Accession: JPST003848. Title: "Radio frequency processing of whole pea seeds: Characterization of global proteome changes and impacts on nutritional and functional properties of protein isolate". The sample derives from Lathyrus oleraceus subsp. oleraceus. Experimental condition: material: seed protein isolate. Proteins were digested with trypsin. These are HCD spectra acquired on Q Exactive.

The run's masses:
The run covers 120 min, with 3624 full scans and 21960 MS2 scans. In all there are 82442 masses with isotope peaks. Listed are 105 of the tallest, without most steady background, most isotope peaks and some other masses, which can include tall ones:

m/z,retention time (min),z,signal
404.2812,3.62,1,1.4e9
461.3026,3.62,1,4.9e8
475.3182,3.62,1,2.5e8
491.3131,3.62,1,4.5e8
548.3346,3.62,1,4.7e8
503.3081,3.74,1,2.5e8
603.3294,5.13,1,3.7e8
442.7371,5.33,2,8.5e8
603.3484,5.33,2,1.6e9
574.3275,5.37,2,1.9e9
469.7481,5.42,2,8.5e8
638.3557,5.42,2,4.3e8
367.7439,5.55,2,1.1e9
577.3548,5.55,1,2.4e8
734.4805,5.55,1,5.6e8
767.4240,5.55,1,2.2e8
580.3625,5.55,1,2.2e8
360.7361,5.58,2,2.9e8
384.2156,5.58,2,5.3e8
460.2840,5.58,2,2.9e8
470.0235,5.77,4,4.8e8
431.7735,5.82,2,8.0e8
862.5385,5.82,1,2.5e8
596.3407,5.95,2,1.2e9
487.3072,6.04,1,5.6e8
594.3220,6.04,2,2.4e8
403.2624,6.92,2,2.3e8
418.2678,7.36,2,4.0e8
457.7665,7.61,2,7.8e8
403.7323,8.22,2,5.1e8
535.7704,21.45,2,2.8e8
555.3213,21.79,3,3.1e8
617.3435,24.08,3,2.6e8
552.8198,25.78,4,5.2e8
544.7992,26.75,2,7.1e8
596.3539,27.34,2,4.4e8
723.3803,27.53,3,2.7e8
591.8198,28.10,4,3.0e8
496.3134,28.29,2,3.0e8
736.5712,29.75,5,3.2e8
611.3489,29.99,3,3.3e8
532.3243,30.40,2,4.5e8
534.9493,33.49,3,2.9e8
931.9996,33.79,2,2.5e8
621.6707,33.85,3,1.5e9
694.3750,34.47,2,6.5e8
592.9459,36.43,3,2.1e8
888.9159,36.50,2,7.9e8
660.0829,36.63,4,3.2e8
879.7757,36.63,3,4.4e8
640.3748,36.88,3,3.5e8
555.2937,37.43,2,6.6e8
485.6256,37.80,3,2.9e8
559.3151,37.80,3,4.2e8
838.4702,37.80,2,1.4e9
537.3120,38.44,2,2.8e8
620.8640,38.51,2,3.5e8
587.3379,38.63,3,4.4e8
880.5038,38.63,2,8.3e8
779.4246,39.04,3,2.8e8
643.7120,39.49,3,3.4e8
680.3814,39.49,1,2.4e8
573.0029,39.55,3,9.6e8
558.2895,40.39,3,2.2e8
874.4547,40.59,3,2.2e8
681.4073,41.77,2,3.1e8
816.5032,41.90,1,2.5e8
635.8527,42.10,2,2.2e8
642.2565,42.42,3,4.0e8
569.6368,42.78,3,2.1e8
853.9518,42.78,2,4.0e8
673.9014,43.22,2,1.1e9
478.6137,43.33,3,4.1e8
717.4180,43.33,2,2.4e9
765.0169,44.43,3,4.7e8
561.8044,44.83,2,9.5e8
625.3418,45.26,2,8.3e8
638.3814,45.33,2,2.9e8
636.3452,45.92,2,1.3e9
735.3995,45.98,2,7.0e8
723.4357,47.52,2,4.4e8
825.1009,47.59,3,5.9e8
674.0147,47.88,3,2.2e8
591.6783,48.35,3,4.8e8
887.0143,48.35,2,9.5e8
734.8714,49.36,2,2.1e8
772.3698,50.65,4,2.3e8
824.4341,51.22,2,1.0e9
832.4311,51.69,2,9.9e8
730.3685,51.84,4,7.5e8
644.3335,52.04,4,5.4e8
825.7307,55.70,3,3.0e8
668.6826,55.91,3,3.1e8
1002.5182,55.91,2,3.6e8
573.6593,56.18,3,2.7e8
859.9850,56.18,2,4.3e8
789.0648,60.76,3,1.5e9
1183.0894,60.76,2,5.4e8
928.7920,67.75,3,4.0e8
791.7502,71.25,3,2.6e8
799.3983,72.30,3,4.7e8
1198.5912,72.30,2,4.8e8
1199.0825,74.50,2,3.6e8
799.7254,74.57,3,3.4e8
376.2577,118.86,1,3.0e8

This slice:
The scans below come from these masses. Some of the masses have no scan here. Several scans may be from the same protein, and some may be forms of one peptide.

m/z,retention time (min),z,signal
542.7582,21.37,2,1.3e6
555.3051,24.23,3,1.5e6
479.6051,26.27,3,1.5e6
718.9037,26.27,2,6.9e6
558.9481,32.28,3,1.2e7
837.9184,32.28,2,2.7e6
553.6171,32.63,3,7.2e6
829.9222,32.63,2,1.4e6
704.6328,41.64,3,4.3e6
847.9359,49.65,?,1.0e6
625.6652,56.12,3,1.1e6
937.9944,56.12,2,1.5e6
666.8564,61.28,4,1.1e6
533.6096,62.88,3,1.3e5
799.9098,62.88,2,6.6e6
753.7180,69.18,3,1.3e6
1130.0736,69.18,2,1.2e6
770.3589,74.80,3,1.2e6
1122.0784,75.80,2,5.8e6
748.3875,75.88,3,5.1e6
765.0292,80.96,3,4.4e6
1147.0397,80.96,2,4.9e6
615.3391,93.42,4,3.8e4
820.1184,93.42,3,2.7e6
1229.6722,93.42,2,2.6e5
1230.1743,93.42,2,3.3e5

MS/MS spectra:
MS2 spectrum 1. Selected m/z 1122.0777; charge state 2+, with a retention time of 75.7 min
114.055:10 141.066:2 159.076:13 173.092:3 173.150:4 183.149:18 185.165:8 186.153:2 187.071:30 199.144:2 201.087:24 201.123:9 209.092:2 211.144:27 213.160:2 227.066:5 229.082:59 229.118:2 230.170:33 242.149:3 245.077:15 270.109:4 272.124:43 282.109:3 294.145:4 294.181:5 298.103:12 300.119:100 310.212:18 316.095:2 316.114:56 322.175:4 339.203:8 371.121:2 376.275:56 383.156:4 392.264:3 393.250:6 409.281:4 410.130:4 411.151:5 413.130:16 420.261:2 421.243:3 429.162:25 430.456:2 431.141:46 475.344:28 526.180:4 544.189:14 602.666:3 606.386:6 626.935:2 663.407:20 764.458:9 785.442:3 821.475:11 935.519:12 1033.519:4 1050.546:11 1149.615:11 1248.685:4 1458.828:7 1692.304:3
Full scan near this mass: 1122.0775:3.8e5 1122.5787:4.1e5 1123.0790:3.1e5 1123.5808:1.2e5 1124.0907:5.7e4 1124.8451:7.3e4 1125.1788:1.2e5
Peptide candidates:
1) [+42.0106]-ADAEDIQPLVVDNGTGMVK[+229.1629]: very strong, 99%
Protein: a variant or close relative of Actin-7 (KIW84_052038, A0A9D4WLL4)
Fragment ions:
mz,ion
114.055,b1
141.066,int(GT-H2O)
159.076,int(GT)
183.149,int(PL-CO)
185.165,int(LV-CO)
187.071,int(DA)
199.144,int(VV)
201.087,a2
201.123,int(DI-CO)
211.144,int(PL)
213.160,int(LV)
227.066,int(ED-H2O)
229.082,b2
229.118,int(DI)
230.170,intact tag
242.149,int(IQ)
245.077,int(ED)
272.124,a3
282.109,b3-H2O
298.103,int(DAE-H2O)
300.119,b3
310.212,int(PLV)
316.114,int(DAE)
339.203,int(IQP)
376.275,y1
409.281,int(PLVV)
411.151,b4-H2O
429.162,b4
431.141,int(DAED)
475.344,y2
526.180,b5-H2O
544.189,b5
606.386,y3
663.407,y4
764.458,y5
821.475,y6
935.519,y7
1033.519,y8-NH3
1050.546,y8
1149.615,y9
1248.685,y10
1458.828,y12

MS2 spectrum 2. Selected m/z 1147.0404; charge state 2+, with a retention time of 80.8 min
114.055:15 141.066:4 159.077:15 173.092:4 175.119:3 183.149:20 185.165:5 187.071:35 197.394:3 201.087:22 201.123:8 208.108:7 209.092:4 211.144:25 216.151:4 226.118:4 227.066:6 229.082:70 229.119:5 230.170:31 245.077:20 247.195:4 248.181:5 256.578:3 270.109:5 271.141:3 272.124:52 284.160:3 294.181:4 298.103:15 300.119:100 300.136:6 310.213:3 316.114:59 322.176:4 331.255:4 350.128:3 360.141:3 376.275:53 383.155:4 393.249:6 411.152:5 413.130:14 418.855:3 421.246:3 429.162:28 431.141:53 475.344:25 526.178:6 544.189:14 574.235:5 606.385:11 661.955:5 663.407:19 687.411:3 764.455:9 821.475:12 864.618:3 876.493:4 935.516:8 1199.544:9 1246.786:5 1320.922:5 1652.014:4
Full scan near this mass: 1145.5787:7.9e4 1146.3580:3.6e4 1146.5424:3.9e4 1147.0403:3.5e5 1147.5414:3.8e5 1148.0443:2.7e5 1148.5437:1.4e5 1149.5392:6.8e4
Peptide candidates:
1) [+42.0106]-ADAEDIQPLVC[+45.9877]DNGTGMVK[+229.1629]: strong, 90%
Protein: Actin-7 (KIW84_052038, A0A9D4WLL4)
Fragment ions:
mz,ion
114.055,b1
141.066,int(GT-H2O)
159.077,int(GT)
183.149,int(PL-CO)
187.071,int(DA)
201.087,a2
201.123,int(DI-CO)
211.144,int(PL)
226.118,int(QP)
227.066,int(ED-H2O)
229.082,b2
229.119,int(DI)
230.170,intact tag
245.077,int(ED)
272.124,a3
298.103,int(DAE-H2O)
300.119,b3
310.213,int(PLV)
316.114,int(DAE)
376.275,y1
411.152,b4-H2O
429.162,b4
431.141,int(DAED)
475.344,y2
526.178,b5-H2O
544.189,b5
574.235,int(PLVC[+45.9877]D)
606.385,y3
663.407,y4
764.455,y5
821.475,y6
935.516,y7
1199.544,y9

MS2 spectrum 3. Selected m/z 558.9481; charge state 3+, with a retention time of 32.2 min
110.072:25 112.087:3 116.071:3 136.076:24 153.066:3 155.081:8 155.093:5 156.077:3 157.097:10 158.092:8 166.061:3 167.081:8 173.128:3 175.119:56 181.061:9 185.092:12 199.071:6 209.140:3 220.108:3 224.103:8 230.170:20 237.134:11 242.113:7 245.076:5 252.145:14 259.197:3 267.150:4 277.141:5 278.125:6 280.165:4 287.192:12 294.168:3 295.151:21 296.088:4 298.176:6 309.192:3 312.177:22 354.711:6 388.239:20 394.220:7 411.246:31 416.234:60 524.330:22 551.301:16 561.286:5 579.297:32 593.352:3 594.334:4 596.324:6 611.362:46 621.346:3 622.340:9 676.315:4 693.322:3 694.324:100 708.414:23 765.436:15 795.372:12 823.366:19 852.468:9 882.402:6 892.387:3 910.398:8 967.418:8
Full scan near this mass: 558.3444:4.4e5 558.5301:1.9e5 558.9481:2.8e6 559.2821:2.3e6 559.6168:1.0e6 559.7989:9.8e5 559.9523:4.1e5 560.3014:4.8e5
Peptide candidates:
1) [+229.1629]-GEYDESGPSIVHR: very strong, 99%
Protein: Actin-7 (KIW84_052038, A0A9D4WLL4)
Fragment ions:
mz,ion
110.072,immonium H
112.087,immonium R-NH3
136.076,immonium Y
155.081,int(GP)
157.097,int(PS-CO)
158.092,y1-NH3
167.081,int(PS-H2O)
175.119,y1
185.092,int(PS)
209.140,int(VH-CO)
224.103,int(SGP-H2O)
230.170,intact tag
237.134,int(VH)
242.113,int(SGP)
245.076,int(DE)
259.197,a1
280.165,int(PSI-H2O)
287.192,b1
294.168,y2-H2O
295.151,y2-NH3
298.176,int(PSI)
312.177,y2
354.711,y6++
388.239,a2
394.220,y3-NH3
411.246,y3
416.234,b2
524.330,y4
551.301,a3
561.286,b3-H2O
579.297,b3
593.352,y5-H2O
594.334,y5-NH3
611.362,y5
676.315,b4-H2O
694.324,b4
708.414,y6
765.436,y7
795.372,a5
823.366,b5
852.468,y8
882.402,a6
892.387,b6-H2O
910.398,b6
967.418,b7

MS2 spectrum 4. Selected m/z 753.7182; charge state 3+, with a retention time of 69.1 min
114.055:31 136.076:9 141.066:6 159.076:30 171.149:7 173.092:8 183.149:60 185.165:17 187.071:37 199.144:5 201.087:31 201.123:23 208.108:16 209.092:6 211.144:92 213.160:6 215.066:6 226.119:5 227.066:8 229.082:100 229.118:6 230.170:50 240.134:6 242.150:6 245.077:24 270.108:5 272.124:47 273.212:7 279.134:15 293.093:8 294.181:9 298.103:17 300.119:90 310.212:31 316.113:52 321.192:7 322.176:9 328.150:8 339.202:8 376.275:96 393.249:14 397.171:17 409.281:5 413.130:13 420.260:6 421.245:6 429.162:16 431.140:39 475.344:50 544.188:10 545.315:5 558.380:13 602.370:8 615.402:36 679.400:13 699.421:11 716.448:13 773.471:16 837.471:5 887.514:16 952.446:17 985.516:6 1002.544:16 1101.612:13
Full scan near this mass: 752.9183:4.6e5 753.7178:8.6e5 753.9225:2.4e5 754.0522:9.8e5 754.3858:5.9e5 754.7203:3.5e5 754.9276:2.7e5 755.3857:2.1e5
Against scan 1, the neutral mass is about 15.99 Da heavier. Recurring here: scan 1's b1, b2, b3, b4, b5, y1 and y2. Moved by the same mass: that scan's y4 to 679.400, y6 to 837.471.
Peptide candidates:
1) [+42.0106]-ADAEDIQPLVVDNGTGM[+15.9949]VK[+229.1629]: very strong, 99%
Protein: a variant or close relative of Actin-7 (KIW84_052038, A0A9D4WLL4)
Fragment ions:
mz,ion
114.055,b1
201.087,a2
229.082,b2
230.170,intact tag
272.124,a3
298.103,int(DAE-H2O)
300.119,b3
310.212,int(PLV)
316.113,int(DAE)
339.202,int(IQP)
376.275,y1
409.281,int(PLVV)
429.162,b4
431.140,int(DAED)
475.344,y2
544.188,b5
558.380,y3-CH4SO
615.402,y4-CH4SO
679.400,y4
716.448,y5-CH4SO
773.471,y6-CH4SO
837.471,y6
887.514,y7-CH4SO
1002.544,y8-CH4SO
1101.612,y9-CH4SO

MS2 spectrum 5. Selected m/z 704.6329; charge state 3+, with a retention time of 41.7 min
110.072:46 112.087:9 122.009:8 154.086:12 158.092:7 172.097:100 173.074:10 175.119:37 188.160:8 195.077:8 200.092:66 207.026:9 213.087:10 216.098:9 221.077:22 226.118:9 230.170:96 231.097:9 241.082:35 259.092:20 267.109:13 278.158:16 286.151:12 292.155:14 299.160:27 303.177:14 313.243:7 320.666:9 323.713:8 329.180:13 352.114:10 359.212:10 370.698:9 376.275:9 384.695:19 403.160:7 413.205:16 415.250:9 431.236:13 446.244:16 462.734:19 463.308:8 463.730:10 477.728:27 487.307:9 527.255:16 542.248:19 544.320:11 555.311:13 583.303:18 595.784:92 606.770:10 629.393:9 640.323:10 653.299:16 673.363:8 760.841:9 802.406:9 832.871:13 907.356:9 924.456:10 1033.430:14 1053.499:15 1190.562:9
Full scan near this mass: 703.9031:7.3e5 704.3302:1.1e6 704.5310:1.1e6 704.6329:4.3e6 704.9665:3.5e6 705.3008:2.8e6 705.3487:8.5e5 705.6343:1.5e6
Peptide candidates: not identified

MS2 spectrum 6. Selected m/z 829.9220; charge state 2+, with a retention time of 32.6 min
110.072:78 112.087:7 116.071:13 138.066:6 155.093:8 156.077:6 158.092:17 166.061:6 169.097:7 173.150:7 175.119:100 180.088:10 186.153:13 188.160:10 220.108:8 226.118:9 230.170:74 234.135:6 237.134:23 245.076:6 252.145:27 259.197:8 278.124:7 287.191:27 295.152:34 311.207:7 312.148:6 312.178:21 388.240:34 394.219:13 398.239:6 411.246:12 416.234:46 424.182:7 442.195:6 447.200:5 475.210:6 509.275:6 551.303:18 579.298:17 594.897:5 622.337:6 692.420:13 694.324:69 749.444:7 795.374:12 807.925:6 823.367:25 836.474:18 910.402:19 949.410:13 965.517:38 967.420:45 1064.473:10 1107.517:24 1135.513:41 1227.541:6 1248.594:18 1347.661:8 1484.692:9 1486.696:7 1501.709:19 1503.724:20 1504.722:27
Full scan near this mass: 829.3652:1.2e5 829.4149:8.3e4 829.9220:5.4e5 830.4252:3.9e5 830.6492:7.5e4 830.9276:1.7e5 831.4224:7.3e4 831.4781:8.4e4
Peptide candidates:
1) [+229.1629]-GEYDESGPAIVHR: very strong, 99%
Protein: a variant or close relative of Actin-7 (KIW84_052038, A0A9D4WLL4)
Fragment ions:
mz,ion
110.072,immonium H
112.087,immonium R-NH3
158.092,y1-NH3
169.097,int(PA)
175.119,y1
226.118,int(GPA)
230.170,intact tag
237.134,int(VH)
245.076,int(DE)
259.197,a1
287.191,b1
295.152,y2-NH3
312.178,y2
388.240,a2
394.219,y3-NH3
411.246,y3
416.234,b2
551.303,a3
579.298,b3
692.420,y6
694.324,b4
749.444,y7
795.374,a5
823.367,b5
836.474,y8
910.402,b6
949.410,b7-H2O
965.517,y9
967.420,b7
1064.473,b8
1107.517,a9
1135.513,b9
1248.594,b10
1347.661,b11

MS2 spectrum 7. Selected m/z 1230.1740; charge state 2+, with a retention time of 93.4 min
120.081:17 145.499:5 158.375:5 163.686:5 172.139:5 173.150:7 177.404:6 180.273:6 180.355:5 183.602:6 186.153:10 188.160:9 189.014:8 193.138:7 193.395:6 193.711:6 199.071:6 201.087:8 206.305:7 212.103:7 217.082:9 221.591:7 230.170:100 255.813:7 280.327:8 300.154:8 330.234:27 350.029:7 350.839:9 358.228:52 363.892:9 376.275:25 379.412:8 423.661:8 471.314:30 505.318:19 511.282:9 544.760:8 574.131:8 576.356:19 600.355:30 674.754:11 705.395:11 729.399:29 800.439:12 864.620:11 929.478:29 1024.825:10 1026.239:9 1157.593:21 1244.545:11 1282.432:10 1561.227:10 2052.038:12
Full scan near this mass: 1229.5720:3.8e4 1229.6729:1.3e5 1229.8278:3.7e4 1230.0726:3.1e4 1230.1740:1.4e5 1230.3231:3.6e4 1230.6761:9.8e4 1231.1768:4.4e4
Peptide candidates:
1) [+229.1629]-QLEEAEIDAIVAEIEAEK[+229.1629] at M+1: very strong, 99%
Protein: Proteasome subunit alpha type (KIW84_043071, A0A9D5AU69)
Fragment ions:
mz,ion
201.087,int(EA)
230.170,intact tag
300.154,int(IDA)
330.234,a1
358.228,b1
376.275,y1
471.314,b2
505.318,y2
576.356,y3
600.355,b3
705.395,y4
729.399,b4
800.439,b5
929.478,b6
1157.593,b8

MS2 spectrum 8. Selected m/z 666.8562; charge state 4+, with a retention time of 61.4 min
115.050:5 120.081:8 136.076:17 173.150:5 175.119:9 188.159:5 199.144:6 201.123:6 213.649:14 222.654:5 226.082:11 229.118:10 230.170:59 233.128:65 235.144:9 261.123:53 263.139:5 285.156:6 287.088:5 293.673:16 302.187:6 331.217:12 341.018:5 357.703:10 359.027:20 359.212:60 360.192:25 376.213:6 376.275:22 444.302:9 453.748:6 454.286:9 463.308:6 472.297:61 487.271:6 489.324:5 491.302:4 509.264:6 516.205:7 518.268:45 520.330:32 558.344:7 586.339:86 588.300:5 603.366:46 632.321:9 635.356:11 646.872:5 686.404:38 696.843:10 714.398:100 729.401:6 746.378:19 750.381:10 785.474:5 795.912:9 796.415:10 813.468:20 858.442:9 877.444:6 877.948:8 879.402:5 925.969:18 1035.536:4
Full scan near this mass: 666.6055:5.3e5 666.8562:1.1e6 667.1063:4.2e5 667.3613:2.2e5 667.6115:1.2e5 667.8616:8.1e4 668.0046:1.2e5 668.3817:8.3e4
Peptide candidates:
1) [+229.1629]-ELNQVPYVVELDERDDGSK[+229.1629] at M+1: very strong, 99%
Protein: Glutaredoxin-C4 (KIW84_013931, A0A9D5GYG8)
Fragment ions:
mz,ion
136.076,immonium Y
199.144,int(VV)
201.123,int(VE-CO)
229.118,int(VE)
230.170,intact tag
233.128,int(PY-CO)
235.144,int(YV-CO)
261.123,int(PY)
263.139,int(YV)
331.217,a1
359.212,b1
360.192,int(VPY)
376.275,y1
444.302,a2
453.748,y6++
454.286,b2-H2O
463.308,y2
472.297,b2
509.264,y7-H2O++
516.205,int(DERD)
518.268,y7++
520.330,y3
558.344,a3
586.339,b3
588.300,int(PYVVE)
632.321,y9++
635.356,y4
686.404,a4
696.843,y10++
714.398,b4
746.378,y11++
750.381,y5
785.474,a5
795.912,y12++
796.415,y12++ M+1
813.468,b5
877.444,y13++
877.948,y13++ M+1
925.969,y14++
1035.536,y7

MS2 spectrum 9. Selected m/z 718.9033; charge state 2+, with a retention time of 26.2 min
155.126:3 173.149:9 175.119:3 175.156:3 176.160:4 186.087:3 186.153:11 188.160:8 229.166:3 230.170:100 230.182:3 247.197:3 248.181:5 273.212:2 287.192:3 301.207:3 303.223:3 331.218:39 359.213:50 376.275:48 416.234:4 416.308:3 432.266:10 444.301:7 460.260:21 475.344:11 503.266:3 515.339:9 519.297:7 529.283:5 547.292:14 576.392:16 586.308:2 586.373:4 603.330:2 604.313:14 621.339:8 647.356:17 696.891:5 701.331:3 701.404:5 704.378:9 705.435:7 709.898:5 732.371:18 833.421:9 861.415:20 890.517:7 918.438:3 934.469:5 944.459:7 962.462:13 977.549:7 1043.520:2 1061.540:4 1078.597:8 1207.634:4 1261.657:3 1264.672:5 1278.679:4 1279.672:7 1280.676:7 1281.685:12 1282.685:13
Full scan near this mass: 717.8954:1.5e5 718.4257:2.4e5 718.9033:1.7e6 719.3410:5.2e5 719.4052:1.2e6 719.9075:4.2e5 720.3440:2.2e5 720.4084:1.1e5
Peptide candidates:
1) [+229.1629]-ETSGQETVK[+229.1629]: very strong, 99%
Protein: Proteasome subunit alpha type (KIW84_043071, A0A9D5AU69)
Fragment ions:
mz,ion
186.087,int(GQ)
230.170,intact tag
331.218,a1
359.213,b1
376.275,y1
432.266,a2
460.260,b2
475.344,y2
519.297,a3
529.283,b3-H2O
547.292,b3
576.392,y3
586.308,b4-H2O
604.313,b4
704.378,a5
705.435,y4
709.898,p-H2O++
732.371,b5
833.421,a6
861.415,b6
890.517,y6
934.469,a7
944.459,b7-H2O
962.462,b7
977.549,y7
1043.520,b8-H2O
1061.540,b8
1078.597,y8

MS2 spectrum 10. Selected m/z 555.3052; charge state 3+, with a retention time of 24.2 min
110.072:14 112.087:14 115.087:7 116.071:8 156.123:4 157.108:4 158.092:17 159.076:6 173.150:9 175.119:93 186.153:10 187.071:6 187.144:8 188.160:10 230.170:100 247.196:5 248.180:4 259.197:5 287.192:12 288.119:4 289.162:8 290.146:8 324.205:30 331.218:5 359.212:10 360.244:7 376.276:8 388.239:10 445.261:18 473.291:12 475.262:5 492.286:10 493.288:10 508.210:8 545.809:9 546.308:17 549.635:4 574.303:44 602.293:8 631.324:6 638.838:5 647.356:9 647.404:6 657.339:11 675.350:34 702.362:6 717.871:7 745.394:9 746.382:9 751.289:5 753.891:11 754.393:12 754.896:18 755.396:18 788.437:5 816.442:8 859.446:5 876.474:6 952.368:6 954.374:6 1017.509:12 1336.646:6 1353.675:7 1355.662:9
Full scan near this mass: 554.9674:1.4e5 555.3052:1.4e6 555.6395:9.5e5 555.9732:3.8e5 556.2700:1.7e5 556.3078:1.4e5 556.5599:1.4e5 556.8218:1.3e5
Peptide candidates:
1) [+229.1629]-GTGETINDK[+229.1629]DR: very strong, 99%
Protein: Uncharacterized protein (KIW84_075518, A0A9D4VVK0)
Fragment ions:
mz,ion
112.087,immonium R-NH3
157.108,y1-H2O
158.092,y1-NH3
159.076,int(TG)
175.119,y1
187.071,int(GE)
230.170,intact tag
259.197,a1
287.192,b1
288.119,int(TGE)
290.146,y2
324.205,y3++
360.244,a2
388.239,b2
445.261,b3
473.291,int(DK[+229.1629])
545.809,y7++
546.308,a4
549.635,p-NH3+++
574.303,b4
638.838,y9++
647.356,a5
647.404,y3
657.339,b5-H2O
675.350,b5
702.362,int(NDK[+229.1629]D)
745.394,b10++
788.437,b6
859.446,y5-NH3
876.474,y5
1017.509,b8

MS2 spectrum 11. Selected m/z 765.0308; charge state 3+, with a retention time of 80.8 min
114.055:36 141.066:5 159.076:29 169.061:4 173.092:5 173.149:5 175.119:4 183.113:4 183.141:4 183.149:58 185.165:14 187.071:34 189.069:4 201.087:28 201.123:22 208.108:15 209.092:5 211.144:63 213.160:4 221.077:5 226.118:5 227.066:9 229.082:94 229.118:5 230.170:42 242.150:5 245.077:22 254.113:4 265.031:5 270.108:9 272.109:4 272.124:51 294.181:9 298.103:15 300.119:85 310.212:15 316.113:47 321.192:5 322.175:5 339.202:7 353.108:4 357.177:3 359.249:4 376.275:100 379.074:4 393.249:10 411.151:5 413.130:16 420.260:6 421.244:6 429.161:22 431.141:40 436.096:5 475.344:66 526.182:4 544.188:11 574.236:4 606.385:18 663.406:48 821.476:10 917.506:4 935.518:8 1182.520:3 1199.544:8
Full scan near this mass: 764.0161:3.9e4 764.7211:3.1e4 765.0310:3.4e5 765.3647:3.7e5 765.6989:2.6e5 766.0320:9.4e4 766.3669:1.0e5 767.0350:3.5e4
The same neutral mass as scan 2, at another charge and at about the same time. Recurring here: that scan's b5, y1, y2, y3, y4, y6, y7 and y9.
Peptide candidates:
1) [+42.0106]-ADAEDIQPLVC[+45.9877]DNGTGMVK[+229.1629]: strong, 90%
Protein: Actin-7 (KIW84_052038, A0A9D4WLL4)
Fragment ions:
mz,ion
114.055,b1
141.066,int(GT-H2O)
159.076,int(GT)
183.149,int(PL-CO)
185.165,int(LV-CO)
187.071,int(DA)
189.069,int(GM)
201.087,a2
201.123,int(DI-CO)
211.144,int(PL)
213.160,int(LV)
226.118,int(QP)
227.066,int(ED-H2O)
229.082,b2
229.118,int(DI)
230.170,intact tag
242.150,int(IQ)
245.077,int(ED)
265.031,int(C[+45.9877]D)
272.124,a3
298.103,int(DAE-H2O)
300.119,b3
310.212,int(PLV)
316.113,int(DAE)
339.202,int(IQP)
357.177,int(DIQ)
359.249,y1-NH3
376.275,y1
379.074,int(C[+45.9877]DN)
411.151,b4-H2O
429.161,b4
431.141,int(DAED)
436.096,int(C[+45.9877]DNG)
475.344,y2
526.182,b5-H2O
544.188,b5
574.236,int(PLVC[+45.9877]D)
606.385,y3
663.406,y4
821.476,y6
917.506,y7-H2O
935.518,y7
1182.520,y9-NH3
1199.544,y9

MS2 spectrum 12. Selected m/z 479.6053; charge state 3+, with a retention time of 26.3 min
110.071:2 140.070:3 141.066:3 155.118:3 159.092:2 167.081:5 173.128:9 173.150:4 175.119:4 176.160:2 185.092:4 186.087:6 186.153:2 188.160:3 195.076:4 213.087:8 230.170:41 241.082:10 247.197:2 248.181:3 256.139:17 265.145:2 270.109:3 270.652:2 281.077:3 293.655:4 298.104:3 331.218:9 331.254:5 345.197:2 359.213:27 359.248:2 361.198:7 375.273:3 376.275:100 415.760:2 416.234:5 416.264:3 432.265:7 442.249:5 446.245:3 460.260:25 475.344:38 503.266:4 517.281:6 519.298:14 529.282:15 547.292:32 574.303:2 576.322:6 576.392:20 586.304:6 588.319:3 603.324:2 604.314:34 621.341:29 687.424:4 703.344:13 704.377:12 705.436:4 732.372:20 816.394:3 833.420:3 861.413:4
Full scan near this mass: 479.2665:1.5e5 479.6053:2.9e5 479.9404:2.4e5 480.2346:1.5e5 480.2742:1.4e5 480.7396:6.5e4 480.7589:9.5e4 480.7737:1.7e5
The same neutral mass as scan 9, in a different charge state and at about the same time. The peaks in common include that scan's b3, b4, b5, b6, y1, y2, y3 and y4.
Peptide candidates:
1) [+229.1629]-ETSGQETVK[+229.1629]: very strong, 99%
Protein: Proteasome subunit alpha type (KIW84_043071, A0A9D5AU69)
Fragment ions:
mz,ion
186.087,int(GQ)
230.170,intact tag
331.218,a1
359.213,b1
359.248,y1-NH3
376.275,y1
432.265,a2
442.249,b2-H2O
460.260,b2
475.344,y2
519.298,a3
529.282,b3-H2O
547.292,b3
576.322,a4
576.392,y3
586.304,b4-H2O
604.314,b4
687.424,y4-H2O
704.377,a5
705.436,y4
732.372,b5
833.420,a6
861.413,b6

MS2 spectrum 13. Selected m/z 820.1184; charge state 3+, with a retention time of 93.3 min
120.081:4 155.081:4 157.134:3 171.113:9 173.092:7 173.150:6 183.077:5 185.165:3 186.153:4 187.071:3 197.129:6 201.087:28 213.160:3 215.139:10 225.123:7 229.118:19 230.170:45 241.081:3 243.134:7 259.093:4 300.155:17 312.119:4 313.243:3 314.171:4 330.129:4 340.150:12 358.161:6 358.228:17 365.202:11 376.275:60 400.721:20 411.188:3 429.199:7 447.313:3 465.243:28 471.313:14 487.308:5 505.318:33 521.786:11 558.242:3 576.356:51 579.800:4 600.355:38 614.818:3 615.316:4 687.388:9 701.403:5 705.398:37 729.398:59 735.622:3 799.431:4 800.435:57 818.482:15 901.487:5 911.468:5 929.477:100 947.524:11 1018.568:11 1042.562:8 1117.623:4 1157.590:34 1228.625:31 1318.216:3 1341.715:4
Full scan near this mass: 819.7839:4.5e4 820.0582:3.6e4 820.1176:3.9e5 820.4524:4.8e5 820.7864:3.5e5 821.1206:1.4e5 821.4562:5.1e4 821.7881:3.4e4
Peptide candidates:
1) [+229.1629]-QLEEAEIDAIVAEIEAEK[+229.1629]: very strong, 99%
Protein: Proteasome subunit alpha type (KIW84_043071, A0A9D5AU69)
Fragment ions:
mz,ion
171.113,int(VA)
173.092,int(EA-CO)
183.077,int(EA-H2O)
185.165,int(IV-CO)
187.071,int(DA)
201.087,int(EA)
213.160,int(IV)
215.139,int(LE-CO)
225.123,int(LE-H2O)
229.118,int(ID)
230.170,intact tag
241.081,int(EE-H2O)
243.134,int(LE)
259.093,int(EE)
300.155,int(IDA)
312.119,int(EEA-H2O)
314.171,int(AEI)
330.129,int(EEA)
340.150,int(EID-H2O)
358.161,int(EID)
358.228,b1
376.275,y1
429.199,int(AEID)
471.313,b2
487.308,y2-H2O
505.318,y2
576.356,y3
600.355,b3
687.388,y4-H2O
701.403,a4
705.398,y4
729.398,b4
800.435,b5
818.482,y5
901.487,a6
911.468,b6-H2O
929.477,b6
947.524,y6
1018.568,y7
1042.562,b7
1117.623,y8
1157.590,b8
1228.625,b9
1341.715,b10

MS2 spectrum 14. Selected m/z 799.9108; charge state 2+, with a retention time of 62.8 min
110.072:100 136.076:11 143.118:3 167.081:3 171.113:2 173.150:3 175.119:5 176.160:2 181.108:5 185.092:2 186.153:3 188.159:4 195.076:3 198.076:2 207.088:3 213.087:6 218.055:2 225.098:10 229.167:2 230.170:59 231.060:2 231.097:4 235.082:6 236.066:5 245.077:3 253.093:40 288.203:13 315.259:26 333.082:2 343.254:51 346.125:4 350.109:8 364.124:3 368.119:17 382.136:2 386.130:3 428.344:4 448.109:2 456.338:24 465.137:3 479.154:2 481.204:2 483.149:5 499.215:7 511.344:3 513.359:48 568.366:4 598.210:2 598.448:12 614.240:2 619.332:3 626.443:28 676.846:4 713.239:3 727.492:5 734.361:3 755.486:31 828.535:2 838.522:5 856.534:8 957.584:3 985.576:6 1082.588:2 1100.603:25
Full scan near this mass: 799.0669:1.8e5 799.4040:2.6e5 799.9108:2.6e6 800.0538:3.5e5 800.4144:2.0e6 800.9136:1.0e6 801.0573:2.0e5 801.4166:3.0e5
Peptide candidates:
1) [+229.1629]-LLGIETEDHDDL: very strong, 99%
Protein: Glutaredoxin-C4 (KIW84_013931, A0A9D5GYG8)
Fragment ions:
mz,ion
110.072,immonium H
143.118,int(LG-CO)
171.113,int(LG)
213.087,int(ET-H2O)
225.098,int(DH-CO)
230.170,intact tag
231.060,int(DD)
231.097,int(ET)
245.077,int(ED)
253.093,int(DH)
315.259,a1
343.254,b1
346.125,int(TED)
364.124,int(EDH-H2O)
368.119,int(DHD)
382.136,int(EDH)
428.344,a2
456.338,b2
481.204,y4-H2O
483.149,int(DHDD)
499.215,y4
513.359,b3
598.448,a4
614.240,y5
619.332,b9++
626.443,b4
676.846,b10++
727.492,a5
734.361,b11++
755.486,b5
828.535,a6
838.522,b6-H2O
856.534,b6
957.584,a7
985.576,b7
1082.588,b8-H2O
1100.603,b8

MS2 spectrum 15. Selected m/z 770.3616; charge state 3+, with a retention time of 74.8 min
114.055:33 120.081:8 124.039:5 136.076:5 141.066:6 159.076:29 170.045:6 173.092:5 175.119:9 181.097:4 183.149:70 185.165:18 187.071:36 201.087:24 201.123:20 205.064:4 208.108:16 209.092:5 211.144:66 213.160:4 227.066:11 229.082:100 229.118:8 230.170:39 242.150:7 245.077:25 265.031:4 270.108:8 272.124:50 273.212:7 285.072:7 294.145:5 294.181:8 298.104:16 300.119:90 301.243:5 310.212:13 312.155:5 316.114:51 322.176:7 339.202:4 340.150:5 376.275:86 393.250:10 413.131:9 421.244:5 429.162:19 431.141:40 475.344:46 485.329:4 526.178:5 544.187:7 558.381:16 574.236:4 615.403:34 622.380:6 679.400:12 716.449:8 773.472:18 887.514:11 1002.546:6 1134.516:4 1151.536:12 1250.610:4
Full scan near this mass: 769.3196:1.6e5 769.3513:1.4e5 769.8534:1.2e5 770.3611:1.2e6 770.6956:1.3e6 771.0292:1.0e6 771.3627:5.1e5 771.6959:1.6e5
Relative to scan 11, this peptide measures about 15.99 Da heavier. Shared peaks include scan 11's b1, b2, b3, b4, b5, y1 and y2. Moved by the same mass: that scan's y3 to 622.380, y4 to 679.400.
Peptide candidates:
1) [+42.0106]-ADAEDIQPLVC[+45.9877]DNGTGM[+15.9949]VK[+229.1629]: strong, 90%
Protein: Actin-7 (KIW84_052038, A0A9D4WLL4)
Fragment ions:
mz,ion
114.055,b1
201.087,a2
229.082,b2
230.170,intact tag
272.124,a3
298.104,int(DAE-H2O)
300.119,b3
310.212,int(PLV)
316.114,int(DAE)
339.202,int(IQP)
376.275,y1
429.162,b4
431.141,int(DAED)
475.344,y2
526.178,b5-H2O
544.187,b5
558.381,y3-CH4SO
574.236,int(PLVC[+45.9877]D)
615.403,y4-CH4SO
622.380,y3
679.400,y4
716.449,y5-CH4SO
773.472,y6-CH4SO
887.514,y7-CH4SO
1002.546,y8-CH4SO
1151.536,y9-CH4SO
1250.610,y10-CH4SO

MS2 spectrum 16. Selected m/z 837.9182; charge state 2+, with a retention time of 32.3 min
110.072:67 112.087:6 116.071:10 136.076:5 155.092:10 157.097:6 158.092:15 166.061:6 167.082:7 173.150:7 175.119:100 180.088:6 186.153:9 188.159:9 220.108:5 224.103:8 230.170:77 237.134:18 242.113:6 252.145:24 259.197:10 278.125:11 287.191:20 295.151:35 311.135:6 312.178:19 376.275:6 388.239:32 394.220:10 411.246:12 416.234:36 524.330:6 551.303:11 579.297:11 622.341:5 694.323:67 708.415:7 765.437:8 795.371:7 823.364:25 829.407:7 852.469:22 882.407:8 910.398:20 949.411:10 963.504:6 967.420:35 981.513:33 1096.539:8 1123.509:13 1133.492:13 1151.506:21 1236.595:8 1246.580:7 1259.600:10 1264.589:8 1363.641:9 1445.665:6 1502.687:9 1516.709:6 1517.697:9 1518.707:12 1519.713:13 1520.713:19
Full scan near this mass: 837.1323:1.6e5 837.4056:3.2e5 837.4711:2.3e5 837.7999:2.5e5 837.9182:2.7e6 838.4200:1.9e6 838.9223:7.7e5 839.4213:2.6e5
The same neutral mass as scan 3, at another charge and at about the same time. Shared peaks include scan 3's b7, y1, y2, y3, y4, y6, y7 and y8.
Peptide candidates:
1) [+229.1629]-GEYDESGPSIVHR: very strong, 99%
Protein: Actin-7 (KIW84_052038, A0A9D4WLL4)
Fragment ions:
mz,ion
110.072,immonium H
112.087,immonium R-NH3
136.076,immonium Y
158.092,y1-NH3
175.119,y1
224.103,int(SGP-H2O)
230.170,intact tag
237.134,int(VH)
242.113,int(SGP)
259.197,a1
287.191,b1
295.151,y2-NH3
312.178,y2
388.239,a2
394.220,y3-NH3
411.246,y3
416.234,b2
524.330,y4
551.303,a3
579.297,b3
694.323,b4
708.415,y6
765.437,y7
795.371,a5
823.364,b5
829.407,p-NH3++
852.469,y8
882.407,a6
910.398,b6
949.411,b7-H2O
963.504,y9-H2O
967.420,b7
981.513,y9
1096.539,y10
1123.509,a9
1133.492,b9-H2O
1151.506,b9
1236.595,a10
1246.580,b10-H2O
1259.600,y11
1264.589,b10

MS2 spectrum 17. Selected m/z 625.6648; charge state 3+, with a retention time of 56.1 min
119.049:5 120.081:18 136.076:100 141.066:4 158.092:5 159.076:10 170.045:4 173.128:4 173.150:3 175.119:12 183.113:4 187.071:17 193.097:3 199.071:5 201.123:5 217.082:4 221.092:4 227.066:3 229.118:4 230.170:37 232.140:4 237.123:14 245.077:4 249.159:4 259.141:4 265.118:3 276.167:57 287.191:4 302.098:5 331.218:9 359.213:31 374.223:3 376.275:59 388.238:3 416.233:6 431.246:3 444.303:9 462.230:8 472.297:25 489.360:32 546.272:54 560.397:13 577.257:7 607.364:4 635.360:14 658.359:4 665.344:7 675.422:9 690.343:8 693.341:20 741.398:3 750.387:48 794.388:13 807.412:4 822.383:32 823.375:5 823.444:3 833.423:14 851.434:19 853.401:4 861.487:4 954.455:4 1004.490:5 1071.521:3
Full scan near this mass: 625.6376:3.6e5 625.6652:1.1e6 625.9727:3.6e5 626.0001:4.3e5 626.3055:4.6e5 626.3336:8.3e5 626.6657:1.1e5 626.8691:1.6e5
Peptide candidates:
1) [+229.1629]-EIYDTYGEDALK[+229.1629]: very strong, 99%
Protein: Uncharacterized protein (KIW84_075518, A0A9D4VVK0)
Fragment ions:
mz,ion
136.076,immonium Y
159.076,int(GE-CO)
187.071,int(GE)
193.097,int(YG-CO)
199.071,int(DT-H2O)
217.082,int(DT)
221.092,int(YG)
227.066,int(ED-H2O)
230.170,intact tag
237.123,int(TY-CO)
245.077,int(ED)
265.118,int(TY)
302.098,int(GED)
331.218,a1
359.213,b1
376.275,y1
431.246,y6++
444.303,a2
472.297,b2
489.360,y2
560.397,y3
607.364,a3
635.360,b3
675.422,y4
693.341,y10-H2O++
750.387,b4
823.444,a5
833.423,b5-H2O
851.434,b5
861.487,y6
1071.521,b7

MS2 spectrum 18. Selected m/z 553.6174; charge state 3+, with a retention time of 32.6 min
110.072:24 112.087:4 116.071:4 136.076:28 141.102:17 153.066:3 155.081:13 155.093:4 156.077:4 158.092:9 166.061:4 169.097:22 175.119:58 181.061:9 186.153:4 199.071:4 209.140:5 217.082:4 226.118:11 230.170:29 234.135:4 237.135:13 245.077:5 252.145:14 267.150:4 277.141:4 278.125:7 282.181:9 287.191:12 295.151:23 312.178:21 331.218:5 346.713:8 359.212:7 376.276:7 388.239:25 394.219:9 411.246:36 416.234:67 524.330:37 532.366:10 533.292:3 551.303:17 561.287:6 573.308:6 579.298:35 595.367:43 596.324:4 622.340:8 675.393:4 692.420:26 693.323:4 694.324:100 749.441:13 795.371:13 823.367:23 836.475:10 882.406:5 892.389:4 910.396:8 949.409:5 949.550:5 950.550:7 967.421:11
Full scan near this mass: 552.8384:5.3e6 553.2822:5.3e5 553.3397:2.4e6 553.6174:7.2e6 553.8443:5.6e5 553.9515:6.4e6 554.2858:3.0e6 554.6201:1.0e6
The same neutral mass as scan 6, in a different charge state and at about the same time. The peaks in common include that scan's b6, b7, y1, y2, y3, y6, y7 and y8.
Peptide candidates:
1) [+229.1629]-GEYDESGPAIVHR: very strong, 99%
Protein: a variant or close relative of Actin-7 (KIW84_052038, A0A9D4WLL4)
Fragment ions:
mz,ion
110.072,immonium H
112.087,immonium R-NH3
136.076,immonium Y
141.102,int(PA-CO)
155.081,int(GP)
158.092,y1-NH3
169.097,int(PA)
175.119,y1
199.071,int(ES-H2O)
209.140,int(VH-CO)
217.082,int(ES)
226.118,int(GPA)
230.170,intact tag
237.135,int(VH)
245.077,int(DE)
282.181,int(PAI)
287.191,b1
295.151,y2-NH3
312.178,y2
346.713,y6++
388.239,a2
394.219,y3-NH3
411.246,y3
416.234,b2
524.330,y4
551.303,a3
561.287,b3-H2O
579.298,b3
595.367,y5
675.393,y6-NH3
692.420,y6
694.324,b4
749.441,y7
795.371,a5
823.367,b5
836.475,y8
882.406,a6
892.389,b6-H2O
910.396,b6
949.409,b7-H2O
967.421,b7

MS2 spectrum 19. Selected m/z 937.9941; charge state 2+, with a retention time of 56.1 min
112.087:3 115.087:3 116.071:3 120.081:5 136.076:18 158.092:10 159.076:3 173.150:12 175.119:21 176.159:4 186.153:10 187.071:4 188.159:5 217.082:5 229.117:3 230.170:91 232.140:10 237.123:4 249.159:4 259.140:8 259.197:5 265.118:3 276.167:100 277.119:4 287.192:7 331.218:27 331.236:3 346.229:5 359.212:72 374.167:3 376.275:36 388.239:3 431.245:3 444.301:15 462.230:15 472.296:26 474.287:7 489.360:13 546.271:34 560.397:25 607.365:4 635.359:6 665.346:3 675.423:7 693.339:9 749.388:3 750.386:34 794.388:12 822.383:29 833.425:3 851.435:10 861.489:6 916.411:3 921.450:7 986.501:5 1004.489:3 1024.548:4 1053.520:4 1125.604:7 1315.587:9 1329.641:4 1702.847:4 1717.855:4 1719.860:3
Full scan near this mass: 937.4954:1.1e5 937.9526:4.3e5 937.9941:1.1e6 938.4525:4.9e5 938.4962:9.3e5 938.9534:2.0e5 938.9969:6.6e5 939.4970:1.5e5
The same neutral mass as scan 17, in a different charge state and at about the same time. Shared peaks include that scan's b4, b5, y1, y2, y3, y4, y6 and y6++.
Peptide candidates:
1) [+229.1629]-EIYDTYGEDALK[+229.1629]: very strong, 99%
Protein: Uncharacterized protein (KIW84_075518, A0A9D4VVK0)
Fragment ions:
mz,ion
136.076,immonium Y
159.076,int(GE-CO)
187.071,int(GE)
217.082,int(DT)
230.170,intact tag
237.123,int(TY-CO)
265.118,int(TY)
331.218,a1
359.212,b1
376.275,y1
431.245,y6++
444.301,a2
472.296,b2
489.360,y2
560.397,y3
607.365,a3
635.359,b3
675.423,y4
693.339,y10-H2O++
750.386,b4
833.425,b5-H2O
851.435,b5
861.489,y6
1024.548,y7
1125.604,y8
1315.587,b9

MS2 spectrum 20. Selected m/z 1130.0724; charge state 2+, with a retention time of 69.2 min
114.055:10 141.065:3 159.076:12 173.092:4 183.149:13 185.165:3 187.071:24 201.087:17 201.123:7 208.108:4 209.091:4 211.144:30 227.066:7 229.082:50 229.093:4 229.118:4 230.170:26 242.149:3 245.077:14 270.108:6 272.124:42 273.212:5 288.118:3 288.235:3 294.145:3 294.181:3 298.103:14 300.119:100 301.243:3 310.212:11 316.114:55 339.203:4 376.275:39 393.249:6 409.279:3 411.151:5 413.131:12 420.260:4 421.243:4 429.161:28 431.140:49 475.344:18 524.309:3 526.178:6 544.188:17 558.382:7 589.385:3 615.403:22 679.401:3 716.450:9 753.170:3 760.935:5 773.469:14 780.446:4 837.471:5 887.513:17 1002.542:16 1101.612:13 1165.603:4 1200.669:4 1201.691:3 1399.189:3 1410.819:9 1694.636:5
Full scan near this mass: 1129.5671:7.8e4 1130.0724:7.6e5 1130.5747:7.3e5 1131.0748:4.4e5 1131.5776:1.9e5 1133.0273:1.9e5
Same neutral mass as scan 4, in a different charge state and at about the same time. Recurring here: scan 4's b2, b3, b4, b5, y1, y2, y4 and y6.
Peptide candidates:
1) [+42.0106]-ADAEDIQPLVVDNGTGM[+15.9949]VK[+229.1629]: very strong, 99%
Protein: a variant or close relative of Actin-7 (KIW84_052038, A0A9D4WLL4)
Fragment ions:
mz,ion
114.055,b1
141.065,int(GT-H2O)
159.076,int(GT)
183.149,int(PL-CO)
187.071,int(DA)
201.087,a2
201.123,int(DI-CO)
211.144,int(PL)
227.066,int(ED-H2O)
229.082,b2
229.118,int(DI)
230.170,intact tag
242.149,int(IQ)
245.077,int(ED)
272.124,a3
298.103,int(DAE-H2O)
300.119,b3
310.212,int(PLV)
316.114,int(DAE)
339.203,int(IQP)
376.275,y1
409.279,int(PLVV)
411.151,b4-H2O
429.161,b4
431.140,int(DAED)
475.344,y2
524.309,int(PLVVD)
526.178,b5-H2O
544.188,b5
558.382,y3-CH4SO
615.403,y4-CH4SO
679.401,y4
716.450,y5-CH4SO
773.469,y6-CH4SO
780.446,y5
837.471,y6
887.513,y7-CH4SO
1002.542,y8-CH4SO
1101.612,y9-CH4SO
1165.603,y9
1410.819,y12-CH4SO

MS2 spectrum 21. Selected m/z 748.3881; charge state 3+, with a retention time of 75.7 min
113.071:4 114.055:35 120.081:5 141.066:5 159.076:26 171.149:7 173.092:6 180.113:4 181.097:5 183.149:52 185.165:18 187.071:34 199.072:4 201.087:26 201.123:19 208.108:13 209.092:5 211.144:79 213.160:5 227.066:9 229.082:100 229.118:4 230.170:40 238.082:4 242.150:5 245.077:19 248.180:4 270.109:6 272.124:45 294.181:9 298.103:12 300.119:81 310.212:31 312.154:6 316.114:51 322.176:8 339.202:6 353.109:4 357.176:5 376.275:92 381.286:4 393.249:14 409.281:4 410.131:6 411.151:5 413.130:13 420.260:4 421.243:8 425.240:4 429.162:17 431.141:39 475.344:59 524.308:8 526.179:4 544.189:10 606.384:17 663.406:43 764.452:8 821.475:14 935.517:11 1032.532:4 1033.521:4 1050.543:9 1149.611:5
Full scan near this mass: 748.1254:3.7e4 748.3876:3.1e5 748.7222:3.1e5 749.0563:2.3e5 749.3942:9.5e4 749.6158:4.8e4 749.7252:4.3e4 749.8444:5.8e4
The same neutral mass as scan 1, in a different charge state and at about the same time. The peaks in common include scan 1's y2, y3, y4, y5, y6, y7, y8 and y9.
Peptide candidates:
1) [+42.0106]-ADAEDIQPLVVDNGTGMVK[+229.1629]: very strong, 99%
Protein: a variant or close relative of Actin-7 (KIW84_052038, A0A9D4WLL4)
Fragment ions:
mz,ion
114.055,b1
141.066,int(GT-H2O)
159.076,int(GT)
183.149,int(PL-CO)
185.165,int(LV-CO)
187.071,int(DA)
201.087,a2
201.123,int(DI-CO)
211.144,int(PL)
213.160,int(LV)
227.066,int(ED-H2O)
229.082,b2
229.118,int(DI)
230.170,intact tag
242.150,int(IQ)
245.077,int(ED)
272.124,a3
298.103,int(DAE-H2O)
300.119,b3
310.212,int(PLV)
316.114,int(DAE)
339.202,int(IQP)
357.176,int(DIQ)
376.275,y1
409.281,int(PLVV)
411.151,b4-H2O
429.162,b4
431.141,int(DAED)
475.344,y2
524.308,int(PLVVD)
526.179,b5-H2O
544.189,b5
606.384,y3
663.406,y4
764.452,y5
821.475,y6
935.517,y7
1032.532,y8-H2O
1033.521,y8-NH3
1050.543,y8
1149.611,y9

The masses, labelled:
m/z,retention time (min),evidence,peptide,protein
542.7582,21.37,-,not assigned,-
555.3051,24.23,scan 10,[+229.1629]-GTGETINDK[+229.1629]DR,Uncharacterized protein (A0A9D4VVK0)
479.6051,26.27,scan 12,[+229.1629]-ETSGQETVK[+229.1629],Proteasome subunit alpha type (A0A9D5AU69)
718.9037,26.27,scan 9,[+229.1629]-ETSGQETVK[+229.1629],Proteasome subunit alpha type (A0A9D5AU69)
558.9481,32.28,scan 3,[+229.1629]-GEYDESGPSIVHR,Actin-7 (A0A9D4WLL4)
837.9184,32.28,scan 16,[+229.1629]-GEYDESGPSIVHR,Actin-7 (A0A9D4WLL4)
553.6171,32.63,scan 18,[+229.1629]-GEYDESGPAIVHR,a variant or close relative of Actin-7 (A0A9D4WLL4)
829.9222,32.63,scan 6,[+229.1629]-GEYDESGPAIVHR,a variant or close relative of Actin-7 (A0A9D4WLL4)
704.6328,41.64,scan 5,not assigned,-
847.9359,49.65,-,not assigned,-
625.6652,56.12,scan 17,[+229.1629]-EIYDTYGEDALK[+229.1629],Uncharacterized protein (A0A9D4VVK0)
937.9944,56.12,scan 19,[+229.1629]-EIYDTYGEDALK[+229.1629],Uncharacterized protein (A0A9D4VVK0)
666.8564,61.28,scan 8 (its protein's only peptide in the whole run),[+229.1629]-ELNQVPYVVELDERDDGSK[+229.1629] at M+1,Glutaredoxin-C4 (A0A9D5GYG8) (rests on one peptide)
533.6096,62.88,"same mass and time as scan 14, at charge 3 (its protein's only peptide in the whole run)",[+229.1629]-LLGIETEDHDDL,Glutaredoxin-C4 (A0A9D5GYG8) (rests on one peptide)
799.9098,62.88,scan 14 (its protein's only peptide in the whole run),[+229.1629]-LLGIETEDHDDL,Glutaredoxin-C4 (A0A9D5GYG8) (rests on one peptide)
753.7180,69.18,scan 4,[+42.0106]-ADAEDIQPLVVDNGTGM[+15.9949]VK[+229.1629],a variant or close relative of Actin-7 (A0A9D4WLL4)
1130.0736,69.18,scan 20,[+42.0106]-ADAEDIQPLVVDNGTGM[+15.9949]VK[+229.1629],a variant or close relative of Actin-7 (A0A9D4WLL4)
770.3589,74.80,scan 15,[+42.0106]-ADAEDIQPLVC[+45.9877]DNGTGM[+15.9949]VK[+229.1629],Actin-7 (A0A9D4WLL4)
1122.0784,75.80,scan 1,[+42.0106]-ADAEDIQPLVVDNGTGMVK[+229.1629],a variant or close relative of Actin-7 (A0A9D4WLL4)
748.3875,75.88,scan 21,[+42.0106]-ADAEDIQPLVVDNGTGMVK[+229.1629],a variant or close relative of Actin-7 (A0A9D4WLL4)
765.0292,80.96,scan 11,[+42.0106]-ADAEDIQPLVC[+45.9877]DNGTGMVK[+229.1629],Actin-7 (A0A9D4WLL4)
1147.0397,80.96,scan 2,[+42.0106]-ADAEDIQPLVC[+45.9877]DNGTGMVK[+229.1629],Actin-7 (A0A9D4WLL4)
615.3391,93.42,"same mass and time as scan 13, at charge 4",[+229.1629]-QLEEAEIDAIVAEIEAEK[+229.1629],Proteasome subunit alpha type (A0A9D5AU69)
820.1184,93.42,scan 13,[+229.1629]-QLEEAEIDAIVAEIEAEK[+229.1629],Proteasome subunit alpha type (A0A9D5AU69)
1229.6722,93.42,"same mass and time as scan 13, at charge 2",[+229.1629]-QLEEAEIDAIVAEIEAEK[+229.1629],Proteasome subunit alpha type (A0A9D5AU69)
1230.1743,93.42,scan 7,[+229.1629]-QLEEAEIDAIVAEIEAEK[+229.1629] at M+1,Proteasome subunit alpha type (A0A9D5AU69)

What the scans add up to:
- Scans 1, 2, 3, 4, 6, 11, 15, 16, 18, 20 and 21: 4 peptides of Actin-7 (KIW84_052038, A0A9D4WLL4) or of its close relatives.
- Scans 7, 9, 12 and 13: 2 peptides of Proteasome subunit alpha type (KIW84_043071, A0A9D5AU69). These scans cover residues 180-188 and 218-235 of its 249 residues.
- Scans 8 and 14: 2 peptides of Glutaredoxin-C4 (KIW84_013931, A0A9D5GYG8). These scans cover residues 65-83 and 125-136 of its 136 residues.
- Scans 10, 17 and 19: 2 peptides of Uncharacterized protein (KIW84_075518, A0A9D4VVK0). These scans cover residues 68-79 and 194-204 of its 415 residues.